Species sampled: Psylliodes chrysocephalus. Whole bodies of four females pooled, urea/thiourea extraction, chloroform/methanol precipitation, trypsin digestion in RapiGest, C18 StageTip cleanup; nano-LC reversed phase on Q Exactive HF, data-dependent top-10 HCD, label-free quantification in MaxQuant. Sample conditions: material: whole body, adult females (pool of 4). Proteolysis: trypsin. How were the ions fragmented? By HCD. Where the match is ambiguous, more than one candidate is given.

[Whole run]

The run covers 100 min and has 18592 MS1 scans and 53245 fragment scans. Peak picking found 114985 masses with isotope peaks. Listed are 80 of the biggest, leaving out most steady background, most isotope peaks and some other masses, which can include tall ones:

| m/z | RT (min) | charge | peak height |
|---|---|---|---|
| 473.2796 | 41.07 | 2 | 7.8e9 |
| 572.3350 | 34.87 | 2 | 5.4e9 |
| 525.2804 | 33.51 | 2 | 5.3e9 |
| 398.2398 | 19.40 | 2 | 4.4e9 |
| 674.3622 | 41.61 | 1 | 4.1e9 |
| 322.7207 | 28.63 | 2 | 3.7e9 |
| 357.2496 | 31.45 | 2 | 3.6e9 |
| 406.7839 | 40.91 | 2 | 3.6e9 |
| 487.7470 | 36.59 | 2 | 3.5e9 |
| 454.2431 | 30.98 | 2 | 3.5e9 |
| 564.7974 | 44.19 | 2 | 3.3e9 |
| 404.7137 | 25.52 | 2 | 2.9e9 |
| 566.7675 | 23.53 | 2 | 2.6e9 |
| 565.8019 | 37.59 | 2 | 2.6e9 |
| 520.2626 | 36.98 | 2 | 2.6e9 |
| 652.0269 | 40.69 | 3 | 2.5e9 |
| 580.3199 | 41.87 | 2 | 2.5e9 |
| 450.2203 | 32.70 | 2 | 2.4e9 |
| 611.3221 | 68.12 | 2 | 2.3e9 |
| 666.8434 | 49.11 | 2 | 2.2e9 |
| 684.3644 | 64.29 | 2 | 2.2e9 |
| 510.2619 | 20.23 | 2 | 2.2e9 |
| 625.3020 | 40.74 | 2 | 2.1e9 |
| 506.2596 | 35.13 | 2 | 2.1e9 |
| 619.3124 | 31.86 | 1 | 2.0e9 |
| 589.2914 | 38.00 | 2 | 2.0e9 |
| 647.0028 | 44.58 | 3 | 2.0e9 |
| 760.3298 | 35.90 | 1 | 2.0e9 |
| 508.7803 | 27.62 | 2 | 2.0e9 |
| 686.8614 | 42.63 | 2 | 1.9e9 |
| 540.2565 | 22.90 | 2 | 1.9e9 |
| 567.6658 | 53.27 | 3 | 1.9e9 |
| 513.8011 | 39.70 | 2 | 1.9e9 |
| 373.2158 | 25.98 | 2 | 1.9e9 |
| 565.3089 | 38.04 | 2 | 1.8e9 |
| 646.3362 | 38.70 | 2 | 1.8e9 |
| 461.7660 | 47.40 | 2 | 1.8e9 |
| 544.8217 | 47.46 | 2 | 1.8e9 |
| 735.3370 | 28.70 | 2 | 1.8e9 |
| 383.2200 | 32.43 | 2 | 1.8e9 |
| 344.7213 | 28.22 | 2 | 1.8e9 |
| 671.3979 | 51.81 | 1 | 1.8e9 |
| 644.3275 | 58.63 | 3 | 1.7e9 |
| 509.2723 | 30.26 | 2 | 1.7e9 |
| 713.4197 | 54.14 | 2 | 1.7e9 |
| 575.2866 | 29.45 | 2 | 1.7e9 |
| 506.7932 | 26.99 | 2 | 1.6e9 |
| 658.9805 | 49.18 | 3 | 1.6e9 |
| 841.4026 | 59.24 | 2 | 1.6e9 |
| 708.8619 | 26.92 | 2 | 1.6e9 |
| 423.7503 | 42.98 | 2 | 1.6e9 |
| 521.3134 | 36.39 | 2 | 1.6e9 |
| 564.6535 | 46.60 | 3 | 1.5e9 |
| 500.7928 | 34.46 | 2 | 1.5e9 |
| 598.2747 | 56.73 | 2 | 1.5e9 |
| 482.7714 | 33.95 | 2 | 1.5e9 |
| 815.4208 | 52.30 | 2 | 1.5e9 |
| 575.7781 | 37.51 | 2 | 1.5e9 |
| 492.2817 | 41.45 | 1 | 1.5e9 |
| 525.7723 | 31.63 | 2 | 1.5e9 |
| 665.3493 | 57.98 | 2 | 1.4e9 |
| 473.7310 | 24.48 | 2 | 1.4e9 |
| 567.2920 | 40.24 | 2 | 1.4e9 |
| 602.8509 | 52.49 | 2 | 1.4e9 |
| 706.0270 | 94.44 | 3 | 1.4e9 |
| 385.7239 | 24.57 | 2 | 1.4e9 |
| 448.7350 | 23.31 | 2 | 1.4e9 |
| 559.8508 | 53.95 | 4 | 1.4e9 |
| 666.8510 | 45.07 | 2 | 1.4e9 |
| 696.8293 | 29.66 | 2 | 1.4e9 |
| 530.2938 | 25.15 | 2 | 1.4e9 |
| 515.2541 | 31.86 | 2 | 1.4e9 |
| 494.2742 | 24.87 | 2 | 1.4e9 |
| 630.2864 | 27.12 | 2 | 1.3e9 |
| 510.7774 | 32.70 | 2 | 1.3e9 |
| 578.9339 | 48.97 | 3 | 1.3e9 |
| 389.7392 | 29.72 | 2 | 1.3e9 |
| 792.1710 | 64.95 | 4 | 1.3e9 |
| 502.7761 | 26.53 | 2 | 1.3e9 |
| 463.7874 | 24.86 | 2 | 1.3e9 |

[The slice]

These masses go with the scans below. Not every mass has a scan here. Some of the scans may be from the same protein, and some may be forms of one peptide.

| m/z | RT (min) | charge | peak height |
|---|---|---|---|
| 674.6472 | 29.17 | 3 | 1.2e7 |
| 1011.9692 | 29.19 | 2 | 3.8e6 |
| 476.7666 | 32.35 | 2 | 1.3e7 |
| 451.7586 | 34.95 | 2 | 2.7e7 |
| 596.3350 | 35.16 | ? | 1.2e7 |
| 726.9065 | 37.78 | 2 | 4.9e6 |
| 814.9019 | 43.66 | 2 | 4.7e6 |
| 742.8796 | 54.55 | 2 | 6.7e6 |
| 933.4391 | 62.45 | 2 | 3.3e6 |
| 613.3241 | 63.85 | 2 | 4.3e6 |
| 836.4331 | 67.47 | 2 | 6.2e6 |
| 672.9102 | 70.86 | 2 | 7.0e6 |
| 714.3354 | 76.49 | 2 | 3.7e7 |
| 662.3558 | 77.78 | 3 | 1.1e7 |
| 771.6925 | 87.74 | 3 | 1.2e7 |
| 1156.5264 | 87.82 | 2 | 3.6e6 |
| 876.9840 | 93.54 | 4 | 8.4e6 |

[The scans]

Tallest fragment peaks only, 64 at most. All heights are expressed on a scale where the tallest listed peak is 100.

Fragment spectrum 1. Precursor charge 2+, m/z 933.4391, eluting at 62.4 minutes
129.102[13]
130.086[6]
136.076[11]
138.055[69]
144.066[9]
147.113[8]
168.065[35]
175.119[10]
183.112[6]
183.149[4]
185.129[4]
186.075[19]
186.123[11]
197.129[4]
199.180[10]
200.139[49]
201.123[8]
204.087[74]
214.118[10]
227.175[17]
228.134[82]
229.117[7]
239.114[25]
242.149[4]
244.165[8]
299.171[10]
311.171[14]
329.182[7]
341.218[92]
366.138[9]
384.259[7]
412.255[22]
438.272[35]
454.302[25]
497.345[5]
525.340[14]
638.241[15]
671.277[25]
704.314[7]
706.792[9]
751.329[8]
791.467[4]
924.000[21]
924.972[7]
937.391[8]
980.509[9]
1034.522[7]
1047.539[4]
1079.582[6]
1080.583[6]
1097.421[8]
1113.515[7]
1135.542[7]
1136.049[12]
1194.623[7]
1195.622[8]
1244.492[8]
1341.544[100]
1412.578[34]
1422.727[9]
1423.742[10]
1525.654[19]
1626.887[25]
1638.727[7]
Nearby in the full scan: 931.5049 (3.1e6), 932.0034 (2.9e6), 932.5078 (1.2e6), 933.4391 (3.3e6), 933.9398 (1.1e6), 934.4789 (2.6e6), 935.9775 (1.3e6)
Sequence: NIILAPFC(+57.02)GEISC(+57.02)EDK
Est. probability: 99%
Alternative assignments: nothing close
Source protein: Bifunctional glutamate/proline--tRNA ligase (PSYICH_LOCUS12295, A0A9P0GDY6)
Fragment assignments:
129.102	y1-H2O+
130.086	y1-NH3+
147.113	y1+
183.112	internal IS-H2O
185.129	internal LA
199.180	internal II-CO
200.139	a2+
201.123	internal IS
227.175	internal II
228.134	b2+
341.218	b3+
454.302	b4+
497.345	a5+
525.340	b5+
638.241	y5+
671.277	y11++
706.792	y12++
751.329	y6+
937.391	y8+
1097.421	y9+
1244.492	y10+
1341.544	y11+
1412.578	y12+
1525.654	y13+

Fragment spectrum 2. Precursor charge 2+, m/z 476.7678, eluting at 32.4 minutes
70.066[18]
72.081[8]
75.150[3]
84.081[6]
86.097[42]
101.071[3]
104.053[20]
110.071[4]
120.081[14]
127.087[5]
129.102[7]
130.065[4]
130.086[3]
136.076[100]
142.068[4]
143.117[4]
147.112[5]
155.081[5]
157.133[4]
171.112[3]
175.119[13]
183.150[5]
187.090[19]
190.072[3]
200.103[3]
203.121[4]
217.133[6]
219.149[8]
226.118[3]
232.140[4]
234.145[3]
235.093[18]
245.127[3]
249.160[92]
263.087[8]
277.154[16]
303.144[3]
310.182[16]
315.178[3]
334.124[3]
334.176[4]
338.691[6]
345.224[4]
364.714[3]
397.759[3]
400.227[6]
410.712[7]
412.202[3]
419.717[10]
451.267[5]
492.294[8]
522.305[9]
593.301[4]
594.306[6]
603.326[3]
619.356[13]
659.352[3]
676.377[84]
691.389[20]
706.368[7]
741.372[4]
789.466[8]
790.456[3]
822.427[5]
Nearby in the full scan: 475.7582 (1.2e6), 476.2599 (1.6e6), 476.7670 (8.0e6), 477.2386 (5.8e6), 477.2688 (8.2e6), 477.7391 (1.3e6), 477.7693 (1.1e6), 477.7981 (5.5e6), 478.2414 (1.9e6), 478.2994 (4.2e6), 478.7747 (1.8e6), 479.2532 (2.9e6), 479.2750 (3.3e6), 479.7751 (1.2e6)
Sequence: YLGPAYLR
Est. probability: 99%
Alternative assignments: nothing close
Source protein: Heparanase (PSYICH_LOCUS14586, A0A9P0D9I6)
Fragment assignments:
70.066	immonium P
86.097	immonium L/I
127.087	internal GP-CO
136.076	immonium Y
143.117	internal LG-CO
155.081	internal GP
171.112	internal LG
175.119	y1+
226.118	internal GPA
249.160	a2+
277.154	b2+
310.182	y5++
334.176	b3+
338.691	y6++
451.267	y3+
522.305	y4+
619.356	y5+
659.352	y6-NH3+
676.377	y6+
789.466	y7+
Probably mixed in: MMAQFIGR (2+, m/z 477.24): y2+ 232.140, b2+ 263.087, b3+ 334.124, y3+ 345.224, y4+ 492.294, y6+ 691.389, y7+ 822.427

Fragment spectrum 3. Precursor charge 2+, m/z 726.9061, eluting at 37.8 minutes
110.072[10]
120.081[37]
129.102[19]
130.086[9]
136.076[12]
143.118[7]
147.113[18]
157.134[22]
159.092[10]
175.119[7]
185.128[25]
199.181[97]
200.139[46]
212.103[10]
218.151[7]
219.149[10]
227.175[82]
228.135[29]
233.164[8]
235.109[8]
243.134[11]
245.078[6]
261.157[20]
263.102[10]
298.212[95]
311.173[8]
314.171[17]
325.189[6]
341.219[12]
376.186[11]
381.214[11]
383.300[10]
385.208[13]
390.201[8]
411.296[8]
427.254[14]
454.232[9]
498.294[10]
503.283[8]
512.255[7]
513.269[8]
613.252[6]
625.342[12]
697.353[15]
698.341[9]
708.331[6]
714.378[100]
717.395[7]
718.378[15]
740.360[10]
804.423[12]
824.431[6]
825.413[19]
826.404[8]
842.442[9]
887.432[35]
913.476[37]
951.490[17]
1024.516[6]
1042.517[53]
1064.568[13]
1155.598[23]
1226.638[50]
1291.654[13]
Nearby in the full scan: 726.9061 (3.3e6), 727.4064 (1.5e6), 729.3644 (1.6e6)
Sequence: IIAIEAQPNLENK
Est. probability: 99%
Alternative assignments: nothing close
Source protein: Bifunctional glutamate/proline--tRNA ligase (PSYICH_LOCUS12295, A0A9P0GDY6)
Fragment assignments:
129.102	y1-H2O+
130.086	y1-NH3+
147.113	y1+
157.134	internal IA-CO
185.128	internal IA
199.181	a2+
200.139	internal NL-CO
212.103	internal PN
227.175	b2+
228.135	internal NL
243.134	internal IE
261.157	y2+
298.212	b3+
314.171	internal AIE
325.189	internal PNL
383.300	a4+
385.208	internal AIEA
390.201	y3+
411.296	b4+
427.254	internal IAIE
454.232	internal PNLE
503.283	y4+
697.353	y6-NH3+
714.378	y6+
824.431	y7-H2O+
825.413	y7-NH3+
842.442	y7+
913.476	y8+
1024.516	y9-H2O+
1042.517	y9+
1155.598	y10+
1226.638	y11+

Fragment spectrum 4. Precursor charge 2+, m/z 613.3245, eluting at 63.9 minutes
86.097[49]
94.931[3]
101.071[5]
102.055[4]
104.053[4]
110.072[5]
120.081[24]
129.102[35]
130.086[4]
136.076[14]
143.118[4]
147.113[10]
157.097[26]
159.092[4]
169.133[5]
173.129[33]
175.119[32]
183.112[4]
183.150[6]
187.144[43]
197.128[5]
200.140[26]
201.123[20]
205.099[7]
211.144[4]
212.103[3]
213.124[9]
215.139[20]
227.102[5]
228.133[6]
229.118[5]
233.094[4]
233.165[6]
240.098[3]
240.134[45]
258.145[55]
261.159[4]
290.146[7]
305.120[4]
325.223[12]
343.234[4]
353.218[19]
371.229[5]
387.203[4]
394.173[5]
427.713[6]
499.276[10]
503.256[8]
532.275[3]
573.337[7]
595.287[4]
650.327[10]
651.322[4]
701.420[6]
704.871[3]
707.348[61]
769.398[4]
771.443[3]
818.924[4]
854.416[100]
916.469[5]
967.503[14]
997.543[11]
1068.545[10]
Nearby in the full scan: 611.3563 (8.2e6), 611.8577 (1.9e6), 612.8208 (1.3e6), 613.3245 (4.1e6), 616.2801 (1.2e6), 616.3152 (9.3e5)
Sequence: GVTIFGFNVDR isolated at M+1
Est. probability: 99%
Alternative assignments: nothing close
Source protein: Heparanase (PSYICH_LOCUS14586, A0A9P0D9I6)
Fragment assignments:
86.097	immonium L/I
120.081	immonium F
129.102	a2+
157.097	b2+
173.129	internal VT-CO
175.119	y1+
183.112	internal VT-H2O
187.144	internal TI-CO
197.128	internal TI-H2O
201.123	internal VT
205.099	internal FG
215.139	internal TI
233.165	internal IF-CO
240.134	b3-H2O+
258.145	b3+
261.159	internal IF
290.146	y2+
343.234	a4+
353.218	b4-H2O+
371.229	b4+
427.713	y7++
503.256	y4+
650.327	y5+
707.348	y6+
854.416	y7+
967.503	y8+
1068.545	y9+

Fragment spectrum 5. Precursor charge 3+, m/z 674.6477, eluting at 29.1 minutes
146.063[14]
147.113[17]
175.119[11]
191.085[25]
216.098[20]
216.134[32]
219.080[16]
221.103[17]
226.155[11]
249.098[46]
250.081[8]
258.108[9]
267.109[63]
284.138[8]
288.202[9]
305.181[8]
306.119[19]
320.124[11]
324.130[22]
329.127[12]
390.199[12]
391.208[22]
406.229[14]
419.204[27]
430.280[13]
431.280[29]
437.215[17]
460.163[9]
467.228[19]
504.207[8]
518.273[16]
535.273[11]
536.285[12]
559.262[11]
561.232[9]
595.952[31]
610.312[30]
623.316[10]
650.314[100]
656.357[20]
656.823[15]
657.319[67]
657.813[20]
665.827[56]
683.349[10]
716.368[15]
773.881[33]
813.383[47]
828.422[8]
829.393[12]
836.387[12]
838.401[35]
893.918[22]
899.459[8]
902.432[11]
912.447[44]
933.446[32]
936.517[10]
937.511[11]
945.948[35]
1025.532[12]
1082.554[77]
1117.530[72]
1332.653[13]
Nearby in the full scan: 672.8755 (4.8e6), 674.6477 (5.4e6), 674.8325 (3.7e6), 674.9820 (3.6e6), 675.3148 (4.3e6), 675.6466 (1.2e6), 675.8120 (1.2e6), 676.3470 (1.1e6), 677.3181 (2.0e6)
Sequence: MSQEDVSKPSPWPYNEK
Est. probability: 99%
Alternative assignments: nothing close
Source protein: NADH dehydrogenase [ubiquinone] 1 alpha subcomplex subunit 10, mitochondrial (PSYICH_LOCUS6308, A0A9P0CRQ9)
Fragment assignments:
147.113	y1+
191.085	a2+
219.080	b2+
329.127	b3-H2O+
390.199	y3+
467.228	y7++
504.207	internal PYNE
623.316	y10++
650.314	y5+
716.368	y12++
773.881	y13++
829.393	y14-H2O++
836.387	y6+
838.401	y14++
893.918	y15-NH3++
902.432	y15++
933.446	y7+
945.948	y16++
1117.530	y9+
1332.653	y11+

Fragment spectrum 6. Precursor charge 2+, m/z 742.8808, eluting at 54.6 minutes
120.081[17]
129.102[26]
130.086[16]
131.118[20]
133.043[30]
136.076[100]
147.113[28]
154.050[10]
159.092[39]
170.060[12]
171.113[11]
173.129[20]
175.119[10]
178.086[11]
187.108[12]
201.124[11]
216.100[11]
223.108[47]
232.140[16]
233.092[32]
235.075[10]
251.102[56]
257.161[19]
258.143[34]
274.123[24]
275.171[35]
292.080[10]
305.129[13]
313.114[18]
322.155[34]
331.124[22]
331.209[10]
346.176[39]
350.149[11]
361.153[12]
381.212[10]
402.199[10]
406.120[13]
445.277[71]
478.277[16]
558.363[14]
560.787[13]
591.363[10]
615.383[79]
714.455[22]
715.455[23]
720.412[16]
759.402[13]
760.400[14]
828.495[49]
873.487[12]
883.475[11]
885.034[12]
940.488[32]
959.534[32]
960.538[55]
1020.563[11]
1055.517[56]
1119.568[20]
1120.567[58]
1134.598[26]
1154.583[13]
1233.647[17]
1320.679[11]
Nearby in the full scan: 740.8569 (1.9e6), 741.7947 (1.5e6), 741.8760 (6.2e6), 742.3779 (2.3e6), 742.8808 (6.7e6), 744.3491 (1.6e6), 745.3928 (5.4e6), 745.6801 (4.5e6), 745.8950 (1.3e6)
Sequence: unassigned

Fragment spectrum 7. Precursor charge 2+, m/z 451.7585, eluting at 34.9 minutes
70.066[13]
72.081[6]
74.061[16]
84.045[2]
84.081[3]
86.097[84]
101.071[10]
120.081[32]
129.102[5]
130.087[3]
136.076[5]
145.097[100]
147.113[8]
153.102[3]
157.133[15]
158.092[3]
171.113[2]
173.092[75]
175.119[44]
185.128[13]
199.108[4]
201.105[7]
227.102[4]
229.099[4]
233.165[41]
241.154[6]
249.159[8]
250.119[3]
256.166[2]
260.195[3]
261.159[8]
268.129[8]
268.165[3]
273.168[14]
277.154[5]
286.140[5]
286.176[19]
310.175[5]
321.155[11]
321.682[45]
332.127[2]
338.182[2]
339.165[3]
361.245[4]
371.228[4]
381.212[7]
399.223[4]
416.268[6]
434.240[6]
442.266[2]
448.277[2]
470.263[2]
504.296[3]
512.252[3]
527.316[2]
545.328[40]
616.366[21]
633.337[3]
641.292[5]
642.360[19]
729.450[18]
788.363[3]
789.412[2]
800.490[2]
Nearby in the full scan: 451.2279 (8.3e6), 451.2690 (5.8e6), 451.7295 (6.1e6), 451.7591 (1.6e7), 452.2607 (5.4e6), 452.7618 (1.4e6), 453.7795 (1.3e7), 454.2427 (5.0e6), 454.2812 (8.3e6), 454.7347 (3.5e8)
Sequence: LGVEVVMR
Est. probability: 30%
Alternative assignments: another sequence or form (prob. 70%)
Source protein: Heparanase (PSYICH_LOCUS14586, A0A9P0D9I6), if the peptide is right
Fragment assignments:
72.081	immonium V
84.045	immonium E-H2O
86.097	immonium L/I
153.102	b2-H2O+
158.092	y1-NH3+
171.113	b2+
175.119	y1+
371.228	a4+
381.212	b4-H2O+
399.223	b4+
504.296	y4+
633.337	y5+

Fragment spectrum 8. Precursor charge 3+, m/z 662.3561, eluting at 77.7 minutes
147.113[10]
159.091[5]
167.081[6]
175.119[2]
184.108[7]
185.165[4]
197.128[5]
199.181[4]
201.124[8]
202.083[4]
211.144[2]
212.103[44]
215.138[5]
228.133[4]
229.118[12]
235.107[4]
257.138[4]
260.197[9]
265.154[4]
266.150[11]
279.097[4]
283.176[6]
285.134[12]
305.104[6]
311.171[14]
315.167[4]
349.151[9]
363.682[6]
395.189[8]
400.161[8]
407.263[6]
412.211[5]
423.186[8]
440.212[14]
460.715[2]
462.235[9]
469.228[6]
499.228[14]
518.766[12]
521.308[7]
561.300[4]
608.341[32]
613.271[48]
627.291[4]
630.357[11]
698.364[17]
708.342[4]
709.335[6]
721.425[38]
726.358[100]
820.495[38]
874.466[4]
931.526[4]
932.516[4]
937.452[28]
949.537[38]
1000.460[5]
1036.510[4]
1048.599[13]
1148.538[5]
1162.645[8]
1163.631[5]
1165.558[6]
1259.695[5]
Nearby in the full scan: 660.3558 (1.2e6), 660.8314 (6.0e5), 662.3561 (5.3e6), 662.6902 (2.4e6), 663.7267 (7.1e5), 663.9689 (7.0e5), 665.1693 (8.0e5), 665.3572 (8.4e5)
Sequence: HFDVNLPNVEVISNFLK
Est. probability: 99%
Alternative assignments: nothing close
Source protein: 5'-nucleotidase (PSYICH_LOCUS6425, A0A9P0CVD0)
Fragment assignments:
147.113	y1+
184.108	internal PN-CO
201.124	internal IS
202.083	internal SN
211.144	internal LP
212.103	internal PN
228.133	internal NL
229.118	internal VE
257.138	a2+
260.197	y2+
285.134	b2+
311.171	internal PNV
315.167	internal ISN
349.151	internal SNF
363.682	b6++
400.161	b3+
407.263	y3+
412.211	b7++
440.212	internal PNVE
460.715	b8-NH3++
462.235	internal ISNF
469.228	b8++
499.228	b4+
518.766	b9++
521.308	y4+
608.341	y5+
613.271	b5+
630.357	y11++
698.364	a6+
708.342	b6-H2O+
709.335	b6-NH3+
721.425	y6+
726.358	b6+
820.495	y7+
931.526	y8-H2O+
932.516	y8-NH3+
937.452	b8+
949.537	y8+
1036.510	b9+
1048.599	y9+
1148.538	b10-NH3+
1162.645	y10+
1165.558	b10+
1259.695	y11+

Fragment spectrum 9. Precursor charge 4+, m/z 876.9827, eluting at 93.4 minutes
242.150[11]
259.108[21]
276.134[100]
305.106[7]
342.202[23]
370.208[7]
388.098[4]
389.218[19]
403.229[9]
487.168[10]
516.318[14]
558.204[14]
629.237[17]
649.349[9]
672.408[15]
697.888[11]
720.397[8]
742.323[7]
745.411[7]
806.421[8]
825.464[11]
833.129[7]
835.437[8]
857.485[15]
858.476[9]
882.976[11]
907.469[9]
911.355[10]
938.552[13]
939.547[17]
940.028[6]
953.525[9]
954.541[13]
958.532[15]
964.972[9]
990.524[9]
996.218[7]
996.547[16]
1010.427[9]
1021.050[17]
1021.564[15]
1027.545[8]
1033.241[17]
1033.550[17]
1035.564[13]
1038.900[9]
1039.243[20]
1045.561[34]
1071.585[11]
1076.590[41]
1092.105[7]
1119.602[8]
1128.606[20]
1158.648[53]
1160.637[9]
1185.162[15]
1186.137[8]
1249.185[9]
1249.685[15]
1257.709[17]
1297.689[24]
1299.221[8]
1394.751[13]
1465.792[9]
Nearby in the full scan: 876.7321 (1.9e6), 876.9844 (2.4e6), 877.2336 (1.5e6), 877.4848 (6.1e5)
Sequence: FQLQQYVVKLSQYIDALAHVLSTGQGVILDR isolated at M+2
Est. probability: 98%
Alternative assignments: nothing close
Source protein: NADH dehydrogenase [ubiquinone] 1 alpha subcomplex subunit 10, mitochondrial (PSYICH_LOCUS6308, A0A9P0CRQ9)
Fragment assignments:
242.150	internal QL
259.108	b2-NH3+
276.134	b2+
342.202	internal ILD
370.208	internal QLQ
389.218	b3+
403.229	y3+
516.318	y4+
672.408	y6+
697.888	y13++
825.464	y16++
833.129	y23+++
857.485	y8+
882.976	y17++
907.469	b7+
953.525	y26+++
958.532	y9+
996.218	y27+++
996.547	b27+++
1021.050	y19++
1027.545	y10-H2O+
1038.900	y28+++
1039.243	y28+++ isotope
1045.561	y10+
1076.590	y29+++
1119.602	y21-H2O++
1128.606	y21++
1158.648	y11+
1185.162	y22++
1249.185	y23++
1249.685	y23++ isotope
1257.709	y12+
1394.751	y13+
1465.792	y14+

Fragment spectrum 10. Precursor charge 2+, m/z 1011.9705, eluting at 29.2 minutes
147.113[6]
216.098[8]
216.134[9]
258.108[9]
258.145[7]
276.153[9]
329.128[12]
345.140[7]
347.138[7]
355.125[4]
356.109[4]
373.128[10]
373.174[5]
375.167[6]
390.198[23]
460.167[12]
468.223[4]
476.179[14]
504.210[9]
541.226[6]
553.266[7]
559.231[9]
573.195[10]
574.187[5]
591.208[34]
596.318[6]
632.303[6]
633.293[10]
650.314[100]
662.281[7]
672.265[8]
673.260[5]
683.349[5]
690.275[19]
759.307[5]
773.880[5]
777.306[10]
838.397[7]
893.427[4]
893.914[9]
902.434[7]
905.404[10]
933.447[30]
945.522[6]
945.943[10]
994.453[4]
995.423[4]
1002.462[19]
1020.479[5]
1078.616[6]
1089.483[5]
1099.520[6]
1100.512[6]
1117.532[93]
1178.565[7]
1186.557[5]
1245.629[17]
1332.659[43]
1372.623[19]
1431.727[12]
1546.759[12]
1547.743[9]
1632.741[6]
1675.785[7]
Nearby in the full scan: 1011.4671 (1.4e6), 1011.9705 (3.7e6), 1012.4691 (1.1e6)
Sequence: MSQEDVSKPSPWPYNEK isolated at M+1
Est. probability: 99%
Alternative assignments: nothing close
Source protein: NADH dehydrogenase [ubiquinone] 1 alpha subcomplex subunit 10, mitochondrial (PSYICH_LOCUS6308, A0A9P0CRQ9)
Fragment assignments:
147.113	y1+
216.098	internal SQ
216.134	internal SK
258.108	internal QE
258.145	y2-H2O+
276.153	y2+
329.128	b3-H2O+
345.140	internal SQE
347.138	b3+
373.174	y3-NH3+
375.167	internal PYN
390.198	y3+
460.167	internal SQED
468.223	internal PSPW
476.179	b4+
504.210	internal PYNE
553.266	y4+
573.195	b5-H2O+
574.187	b5-NH3+
591.208	b5+
632.303	y5-H2O+
633.293	y5-NH3+
650.314	y5+
662.281	a6+
672.265	b6-H2O+
673.260	b6-NH3+
690.275	b6+
759.307	b7-H2O+
773.880	y13++
777.306	b7+
838.397	y14++
893.427	y15-H2O++
893.914	y15-NH3++
902.434	y15++
905.404	b8+
933.447	y7+
945.943	y16++
1002.462	b9+
1020.479	y8+
1089.483	b10+
1099.520	y9-H2O+
1100.512	y9-NH3+
1117.532	y9+
1186.557	b11+
1245.629	y10+
1332.659	y11+
1372.623	b12+
1431.727	y12+
1546.759	y13+
1632.741	b14+
1675.785	y14+

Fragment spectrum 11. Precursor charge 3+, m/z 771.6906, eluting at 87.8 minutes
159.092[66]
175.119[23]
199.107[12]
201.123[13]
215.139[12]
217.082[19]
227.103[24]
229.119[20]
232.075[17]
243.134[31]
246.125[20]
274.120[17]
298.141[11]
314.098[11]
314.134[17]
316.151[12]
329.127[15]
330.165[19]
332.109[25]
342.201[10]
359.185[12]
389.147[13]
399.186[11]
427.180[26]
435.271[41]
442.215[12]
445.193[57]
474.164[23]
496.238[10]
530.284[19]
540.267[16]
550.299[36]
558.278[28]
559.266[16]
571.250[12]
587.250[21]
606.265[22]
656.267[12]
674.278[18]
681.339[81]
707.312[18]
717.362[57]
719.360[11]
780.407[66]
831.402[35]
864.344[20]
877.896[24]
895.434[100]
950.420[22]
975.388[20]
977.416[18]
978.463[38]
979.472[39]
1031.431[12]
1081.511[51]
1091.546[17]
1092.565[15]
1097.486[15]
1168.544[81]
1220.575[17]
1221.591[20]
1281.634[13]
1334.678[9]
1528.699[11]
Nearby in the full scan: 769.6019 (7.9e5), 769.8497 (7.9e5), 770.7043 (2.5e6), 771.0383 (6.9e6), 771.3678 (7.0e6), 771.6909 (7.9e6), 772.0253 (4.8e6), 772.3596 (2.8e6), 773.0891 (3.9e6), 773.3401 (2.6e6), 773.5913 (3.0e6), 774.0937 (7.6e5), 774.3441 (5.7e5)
Sequence: LDSELPESC(+57.02)ISWDVMDFLR isolated at M+1
Est. probability: 99%
Alternative assignments: nothing close
Source protein: NADH dehydrogenase [ubiquinone] 1 alpha subcomplex subunit 10, mitochondrial (PSYICH_LOCUS6308, A0A9P0CRQ9)
Fragment assignments:
159.092	immonium W
175.119	y1+
199.107	internal PE-CO
201.123	a2+
215.139	internal EL-CO
217.082	internal SE
227.103	internal PE
229.119	b2+
243.134	internal EL
274.120	internal C(+57.02)I
298.141	b3-H2O+
314.098	internal DSE-H2O
314.134	internal PES
316.151	b3+
330.165	internal SEL
332.109	internal DSE
389.147	internal SWD
427.180	b4-H2O+
435.271	y3+
445.193	b4+
474.164	internal PESC(+57.02)
530.284	a5+
540.267	b5-H2O+
550.299	y4+
558.278	b5+
587.250	internal PESC(+57.02)I
674.278	internal PESC(+57.02)IS
681.339	y5+
780.407	y6+
877.896	y14++
895.434	y7+
1031.431	b9+
1081.511	y8+
1168.544	y9+
1281.634	y10+
1528.699	y12+

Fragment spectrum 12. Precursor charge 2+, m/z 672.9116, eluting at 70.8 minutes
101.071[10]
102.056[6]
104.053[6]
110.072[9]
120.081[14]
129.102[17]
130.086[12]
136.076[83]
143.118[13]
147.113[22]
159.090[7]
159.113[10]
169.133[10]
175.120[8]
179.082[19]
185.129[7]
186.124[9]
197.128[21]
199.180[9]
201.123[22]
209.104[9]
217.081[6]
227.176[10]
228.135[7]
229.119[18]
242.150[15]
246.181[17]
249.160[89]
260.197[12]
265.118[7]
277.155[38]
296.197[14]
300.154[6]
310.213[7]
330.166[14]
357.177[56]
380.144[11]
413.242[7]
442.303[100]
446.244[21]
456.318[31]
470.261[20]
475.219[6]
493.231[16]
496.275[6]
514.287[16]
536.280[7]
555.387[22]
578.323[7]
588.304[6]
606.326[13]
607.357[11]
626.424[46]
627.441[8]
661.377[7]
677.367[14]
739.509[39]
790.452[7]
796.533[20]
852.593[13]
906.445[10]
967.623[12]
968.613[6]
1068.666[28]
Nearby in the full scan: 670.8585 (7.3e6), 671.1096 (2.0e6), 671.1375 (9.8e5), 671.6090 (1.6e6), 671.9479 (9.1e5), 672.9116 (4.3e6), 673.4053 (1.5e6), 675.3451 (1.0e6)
Sequence: IYTDLLAIPVVK
Est. probability: 99%
Alternative assignments: nothing close
Source protein: Bifunctional glutamate/proline--tRNA ligase (PSYICH_LOCUS12295, A0A9P0GDY6)
Fragment assignments:
129.102	y1-H2O+
130.086	y1-NH3+
136.076	immonium Y
147.113	y1+
169.133	internal PV-CO
185.129	internal LA
197.128	internal PV
199.180	internal LL-CO
201.123	internal DL-CO
217.081	internal TD
227.176	internal LL
229.119	internal DL
246.181	y2+
249.160	a2+
265.118	internal YT
277.155	b2+
296.197	internal PVV
310.213	internal IPV
330.166	internal TDL
380.144	internal YTD
413.242	internal DLLA
442.303	y4+
475.219	b4-H2O+
493.231	b4+
555.387	y5+
588.304	b5-H2O+
626.424	y6+
739.509	y7+
852.593	y8+
967.623	y9+
1068.666	y10+

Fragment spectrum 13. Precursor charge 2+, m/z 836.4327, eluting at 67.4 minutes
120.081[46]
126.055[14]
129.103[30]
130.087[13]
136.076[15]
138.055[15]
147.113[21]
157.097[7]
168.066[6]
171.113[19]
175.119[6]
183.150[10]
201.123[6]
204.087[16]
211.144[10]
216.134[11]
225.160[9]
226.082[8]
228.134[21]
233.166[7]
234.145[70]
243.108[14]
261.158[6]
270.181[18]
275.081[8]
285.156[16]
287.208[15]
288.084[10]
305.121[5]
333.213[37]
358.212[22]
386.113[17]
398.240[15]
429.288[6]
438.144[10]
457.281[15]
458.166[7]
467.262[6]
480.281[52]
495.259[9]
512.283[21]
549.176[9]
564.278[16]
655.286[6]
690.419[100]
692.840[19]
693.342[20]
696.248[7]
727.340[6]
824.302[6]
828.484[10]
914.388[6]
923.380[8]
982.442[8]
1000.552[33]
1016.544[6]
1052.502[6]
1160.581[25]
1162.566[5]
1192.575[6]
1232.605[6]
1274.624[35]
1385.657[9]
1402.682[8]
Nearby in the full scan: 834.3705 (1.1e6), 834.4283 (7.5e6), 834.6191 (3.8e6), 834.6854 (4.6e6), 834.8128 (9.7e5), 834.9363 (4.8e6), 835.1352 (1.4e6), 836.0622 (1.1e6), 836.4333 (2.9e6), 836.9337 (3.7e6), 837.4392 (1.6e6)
Sequence: LGVQNC(+57.02)YFPIFVSK
Est. probability: 99%
Alternative assignments: nothing close
Source protein: Bifunctional glutamate/proline--tRNA ligase (PSYICH_LOCUS12295, A0A9P0GDY6)
Fragment assignments:
120.081	immonium F
129.103	y1-H2O+
130.087	y1-NH3+
136.076	immonium Y
147.113	y1+
157.097	internal GV
171.113	b2+
183.150	internal PI-CO
211.144	internal PI
216.134	y2-H2O+
228.134	internal VQ
233.166	internal IF-CO
234.145	y2+
243.108	internal QN
261.158	internal IF
270.181	b3+
275.081	internal NC(+57.02)
285.156	internal GVQ
333.213	y3+
358.212	internal FPI
398.240	b4+
438.144	internal NC(+57.02)Y
457.281	internal PIFV
480.281	y4+
495.259	b5-NH3+
512.283	b5+
655.286	b6-NH3+
690.419	y6+
692.840	y11-H2O++
693.342	y11-H2O++ isotope
982.442	b8+
1000.552	y8+
1160.581	y9+
1192.575	b10+
1274.624	y10+
1385.657	y11-NH3+
1402.682	y11+

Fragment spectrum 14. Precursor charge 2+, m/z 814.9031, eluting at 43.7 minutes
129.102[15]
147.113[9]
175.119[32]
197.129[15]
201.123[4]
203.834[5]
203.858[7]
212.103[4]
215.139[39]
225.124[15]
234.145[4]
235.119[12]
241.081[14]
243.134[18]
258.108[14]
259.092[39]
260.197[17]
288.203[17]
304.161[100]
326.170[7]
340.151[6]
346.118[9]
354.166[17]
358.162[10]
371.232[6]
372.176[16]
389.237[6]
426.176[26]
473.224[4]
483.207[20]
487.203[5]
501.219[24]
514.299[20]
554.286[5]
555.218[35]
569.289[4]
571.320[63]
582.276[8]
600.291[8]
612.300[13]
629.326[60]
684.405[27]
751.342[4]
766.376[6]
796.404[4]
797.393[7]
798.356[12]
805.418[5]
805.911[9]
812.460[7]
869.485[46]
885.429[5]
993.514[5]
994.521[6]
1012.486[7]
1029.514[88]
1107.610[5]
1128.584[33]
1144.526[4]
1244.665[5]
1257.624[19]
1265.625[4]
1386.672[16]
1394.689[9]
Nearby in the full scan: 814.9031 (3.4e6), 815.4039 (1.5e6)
Sequence: EIEEVC(+57.02)GQLGPELR
Est. probability: 99%
Alternative assignments: nothing close
Source protein: 5'-nucleotidase (PSYICH_LOCUS6425, A0A9P0CVD0)
Fragment assignments:
175.119	y1+
215.139	a2+
225.124	b2-H2O+
241.081	internal EE-H2O
243.134	b2+
259.092	internal EE
288.203	y2+
340.151	internal EEV-H2O
346.118	internal C(+57.02)GQ
354.166	b3-H2O+
358.162	internal EEV
372.176	b3+
473.224	a4+
483.207	b4-H2O+
501.219	b4+
514.299	y4+
571.320	y5+
582.276	b5-H2O+
600.291	b5+
684.405	y6+
812.460	y7+
869.485	y8+
1012.486	y9-NH3+
1029.514	y9+
1128.584	y10+
1257.624	y11+
1386.672	y12+

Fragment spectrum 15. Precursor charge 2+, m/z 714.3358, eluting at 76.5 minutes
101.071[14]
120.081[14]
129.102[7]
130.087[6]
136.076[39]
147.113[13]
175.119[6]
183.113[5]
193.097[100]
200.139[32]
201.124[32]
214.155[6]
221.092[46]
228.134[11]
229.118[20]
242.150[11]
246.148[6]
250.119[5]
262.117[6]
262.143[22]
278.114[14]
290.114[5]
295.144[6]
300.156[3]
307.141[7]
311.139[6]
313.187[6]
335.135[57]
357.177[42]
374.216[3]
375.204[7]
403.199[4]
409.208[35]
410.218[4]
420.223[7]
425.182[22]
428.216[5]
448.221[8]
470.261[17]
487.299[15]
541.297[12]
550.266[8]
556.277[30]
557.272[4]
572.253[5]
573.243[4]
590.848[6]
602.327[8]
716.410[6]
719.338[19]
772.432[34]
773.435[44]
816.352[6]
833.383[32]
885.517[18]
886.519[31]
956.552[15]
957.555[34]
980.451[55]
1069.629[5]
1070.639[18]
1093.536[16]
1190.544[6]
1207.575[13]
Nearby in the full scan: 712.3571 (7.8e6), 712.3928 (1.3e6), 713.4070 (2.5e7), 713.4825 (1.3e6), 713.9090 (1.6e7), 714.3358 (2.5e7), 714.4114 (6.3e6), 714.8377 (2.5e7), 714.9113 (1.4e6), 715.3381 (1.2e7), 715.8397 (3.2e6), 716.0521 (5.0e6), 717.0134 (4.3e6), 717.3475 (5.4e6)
Sequence: GYNLFNYFFDK
Est. probability: 99%
Alternative assignments: nothing close
Source protein: NADH dehydrogenase [ubiquinone] 1 alpha subcomplex subunit 10, mitochondrial (PSYICH_LOCUS6308, A0A9P0CRQ9)
Fragment assignments:
120.081	immonium F
129.102	y1-H2O+
130.087	y1-NH3+
136.076	immonium Y
147.113	y1+
193.097	a2+
200.139	internal NL-CO
221.092	b2+
228.134	internal NL
250.119	internal YN-CO
262.117	internal FN
262.143	y2+
278.114	internal YN
295.144	internal FF
307.141	a3+
311.139	internal YF
335.135	b3+
375.204	internal NLF
409.208	y3+
420.223	a4+
425.182	internal FNY
448.221	b4+
556.277	y4+
572.253	internal FNYF
719.338	y5+
816.352	y6-NH3+
833.383	y6+
980.451	y7+
1093.536	y8+
1190.544	y9-NH3+
1207.575	y9+
Probably mixed in: DIQLALGLDLQAR (2+, m/z 713.41): y1+ 175.119, b2+ 229.118, b3+ 357.177, y3+ 374.216, b4+ 470.261, y4+ 487.299, b5+ 541.297, y5+ 602.327, y7+ 772.432, y8+ 885.517, y9+ 956.552, y10+ 1069.629

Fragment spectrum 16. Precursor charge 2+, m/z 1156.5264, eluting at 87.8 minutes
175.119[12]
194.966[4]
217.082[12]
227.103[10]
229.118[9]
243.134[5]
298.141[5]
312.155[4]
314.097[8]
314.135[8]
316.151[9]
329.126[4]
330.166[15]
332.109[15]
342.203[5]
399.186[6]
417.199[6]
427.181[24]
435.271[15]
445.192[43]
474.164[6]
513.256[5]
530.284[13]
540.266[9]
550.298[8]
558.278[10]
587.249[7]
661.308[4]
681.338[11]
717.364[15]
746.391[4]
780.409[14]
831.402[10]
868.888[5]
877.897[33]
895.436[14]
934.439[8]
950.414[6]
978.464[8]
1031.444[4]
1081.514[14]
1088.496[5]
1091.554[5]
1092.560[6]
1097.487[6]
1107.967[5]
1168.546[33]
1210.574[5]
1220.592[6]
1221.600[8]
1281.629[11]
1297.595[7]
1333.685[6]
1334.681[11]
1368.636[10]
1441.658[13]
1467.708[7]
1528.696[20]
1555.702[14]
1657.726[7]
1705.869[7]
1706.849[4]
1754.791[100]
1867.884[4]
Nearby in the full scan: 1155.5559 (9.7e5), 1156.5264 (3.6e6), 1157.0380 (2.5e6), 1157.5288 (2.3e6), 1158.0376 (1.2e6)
Sequence: LDSELPESC(+57.02)ISWDVMDFLR
Est. probability: 90%
Alternative assignments: nothing close
Source protein: NADH dehydrogenase [ubiquinone] 1 alpha subcomplex subunit 10, mitochondrial (PSYICH_LOCUS6308, A0A9P0CRQ9)
Fragment assignments:
175.119	y1+
217.082	internal SE
227.103	internal PE
229.118	b2+
243.134	internal EL
298.141	b3-H2O+
312.155	internal SEL-H2O
314.097	internal DSE-H2O
314.135	internal PES
316.151	b3+
330.166	internal SEL
332.109	internal DSE
417.199	a4+
427.181	b4-H2O+
435.271	y3+
445.192	b4+
474.164	internal PESC(+57.02)
530.284	a5+
540.266	b5-H2O+
550.298	y4+
558.278	b5+
587.249	internal PESC(+57.02)I
681.338	y5+
780.409	y6+
868.888	y14-H2O++
877.897	y14++
895.436	y7+
934.439	y15++
1031.444	b9+
1081.514	y8+
1168.546	y9+
1281.629	y10+
1441.658	y11+
1528.696	y12+
1657.726	y13+
1754.791	y14+
1867.884	y15+
Probably mixed in: LSDSPC(+57.02)ALVASLFGWTGNMER (2+, m/z 1156.05): y8+ 950.414, y9+ 1097.487, y10+ 1210.574, y11+ 1297.595, y12+ 1368.636, y13+ 1467.708

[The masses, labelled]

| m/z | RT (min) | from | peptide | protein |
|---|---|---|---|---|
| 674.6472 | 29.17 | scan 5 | MSQEDVSKPSPWPYNEK | NADH dehydrogenase [ubiquinone] 1 alpha subcomplex subunit 10, mitochondrial (A0A9P0CRQ9) |
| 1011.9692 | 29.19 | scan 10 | MSQEDVSKPSPWPYNEK isolated at M+1 | NADH dehydrogenase [ubiquinone] 1 alpha subcomplex subunit 10, mitochondrial (A0A9P0CRQ9) |
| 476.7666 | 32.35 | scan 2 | YLGPAYLR | Heparanase (A0A9P0D9I6) |
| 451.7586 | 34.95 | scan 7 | LGVEVVMR (only a guess) | Heparanase (A0A9P0D9I6), if the peptide is right |
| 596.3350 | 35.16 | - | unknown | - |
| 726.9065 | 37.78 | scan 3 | IIAIEAQPNLENK | Bifunctional glutamate/proline--tRNA ligase (A0A9P0GDY6) |
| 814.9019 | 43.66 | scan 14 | EIEEVC(+57.02)GQLGPELR | 5'-nucleotidase (A0A9P0CVD0) |
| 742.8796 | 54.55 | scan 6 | unknown | - |
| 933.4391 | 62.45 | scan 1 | NIILAPFC(+57.02)GEISC(+57.02)EDK | Bifunctional glutamate/proline--tRNA ligase (A0A9P0GDY6) |
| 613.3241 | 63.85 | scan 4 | GVTIFGFNVDR isolated at M+1 | Heparanase (A0A9P0D9I6) |
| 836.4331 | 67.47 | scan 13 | LGVQNC(+57.02)YFPIFVSK | Bifunctional glutamate/proline--tRNA ligase (A0A9P0GDY6) |
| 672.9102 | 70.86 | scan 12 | IYTDLLAIPVVK | Bifunctional glutamate/proline--tRNA ligase (A0A9P0GDY6) |
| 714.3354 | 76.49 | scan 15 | GYNLFNYFFDK | NADH dehydrogenase [ubiquinone] 1 alpha subcomplex subunit 10, mitochondrial (A0A9P0CRQ9) |
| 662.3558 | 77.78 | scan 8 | HFDVNLPNVEVISNFLK | 5'-nucleotidase (A0A9P0CVD0) |
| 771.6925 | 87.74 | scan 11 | LDSELPESC(+57.02)ISWDVMDFLR isolated at M+1 | NADH dehydrogenase [ubiquinone] 1 alpha subcomplex subunit 10, mitochondrial (A0A9P0CRQ9) |
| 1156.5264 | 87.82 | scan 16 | LDSELPESC(+57.02)ISWDVMDFLR | NADH dehydrogenase [ubiquinone] 1 alpha subcomplex subunit 10, mitochondrial (A0A9P0CRQ9) |
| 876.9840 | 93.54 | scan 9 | FQLQQYVVKLSQYIDALAHVLSTGQGVILDR isolated at M+2 | NADH dehydrogenase [ubiquinone] 1 alpha subcomplex subunit 10, mitochondrial (A0A9P0CRQ9) |

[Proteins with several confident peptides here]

- Scans 1, 3, 12 and 13: 4 peptides of Bifunctional glutamate/proline--tRNA ligase (PSYICH_LOCUS12295, A0A9P0GDY6). These scans cover residues 593-605, 1193-1206, 1318-1329 and 1562-1577 of its 1637 residues.
- Scans 2 and 4: 2 peptides of Heparanase (PSYICH_LOCUS14586, A0A9P0D9I6). These scans cover residues 102-109 and 430-440 of its 526 residues. Scan 7 may belong here too.
- Scans 5, 9, 10, 11, 15 and 16: 4 peptides of NADH dehydrogenase [ubiquinone] 1 alpha subcomplex subunit 10, mitochondrial (PSYICH_LOCUS6308, A0A9P0CRQ9). These scans cover residues 40-67, 125-143 and 153-183 of its 407 residues.
- Scans 8 and 14: 2 peptides of 5'-nucleotidase (PSYICH_LOCUS6425, A0A9P0CVD0). These scans cover residues 154-167 and 201-217 of its 332 residues.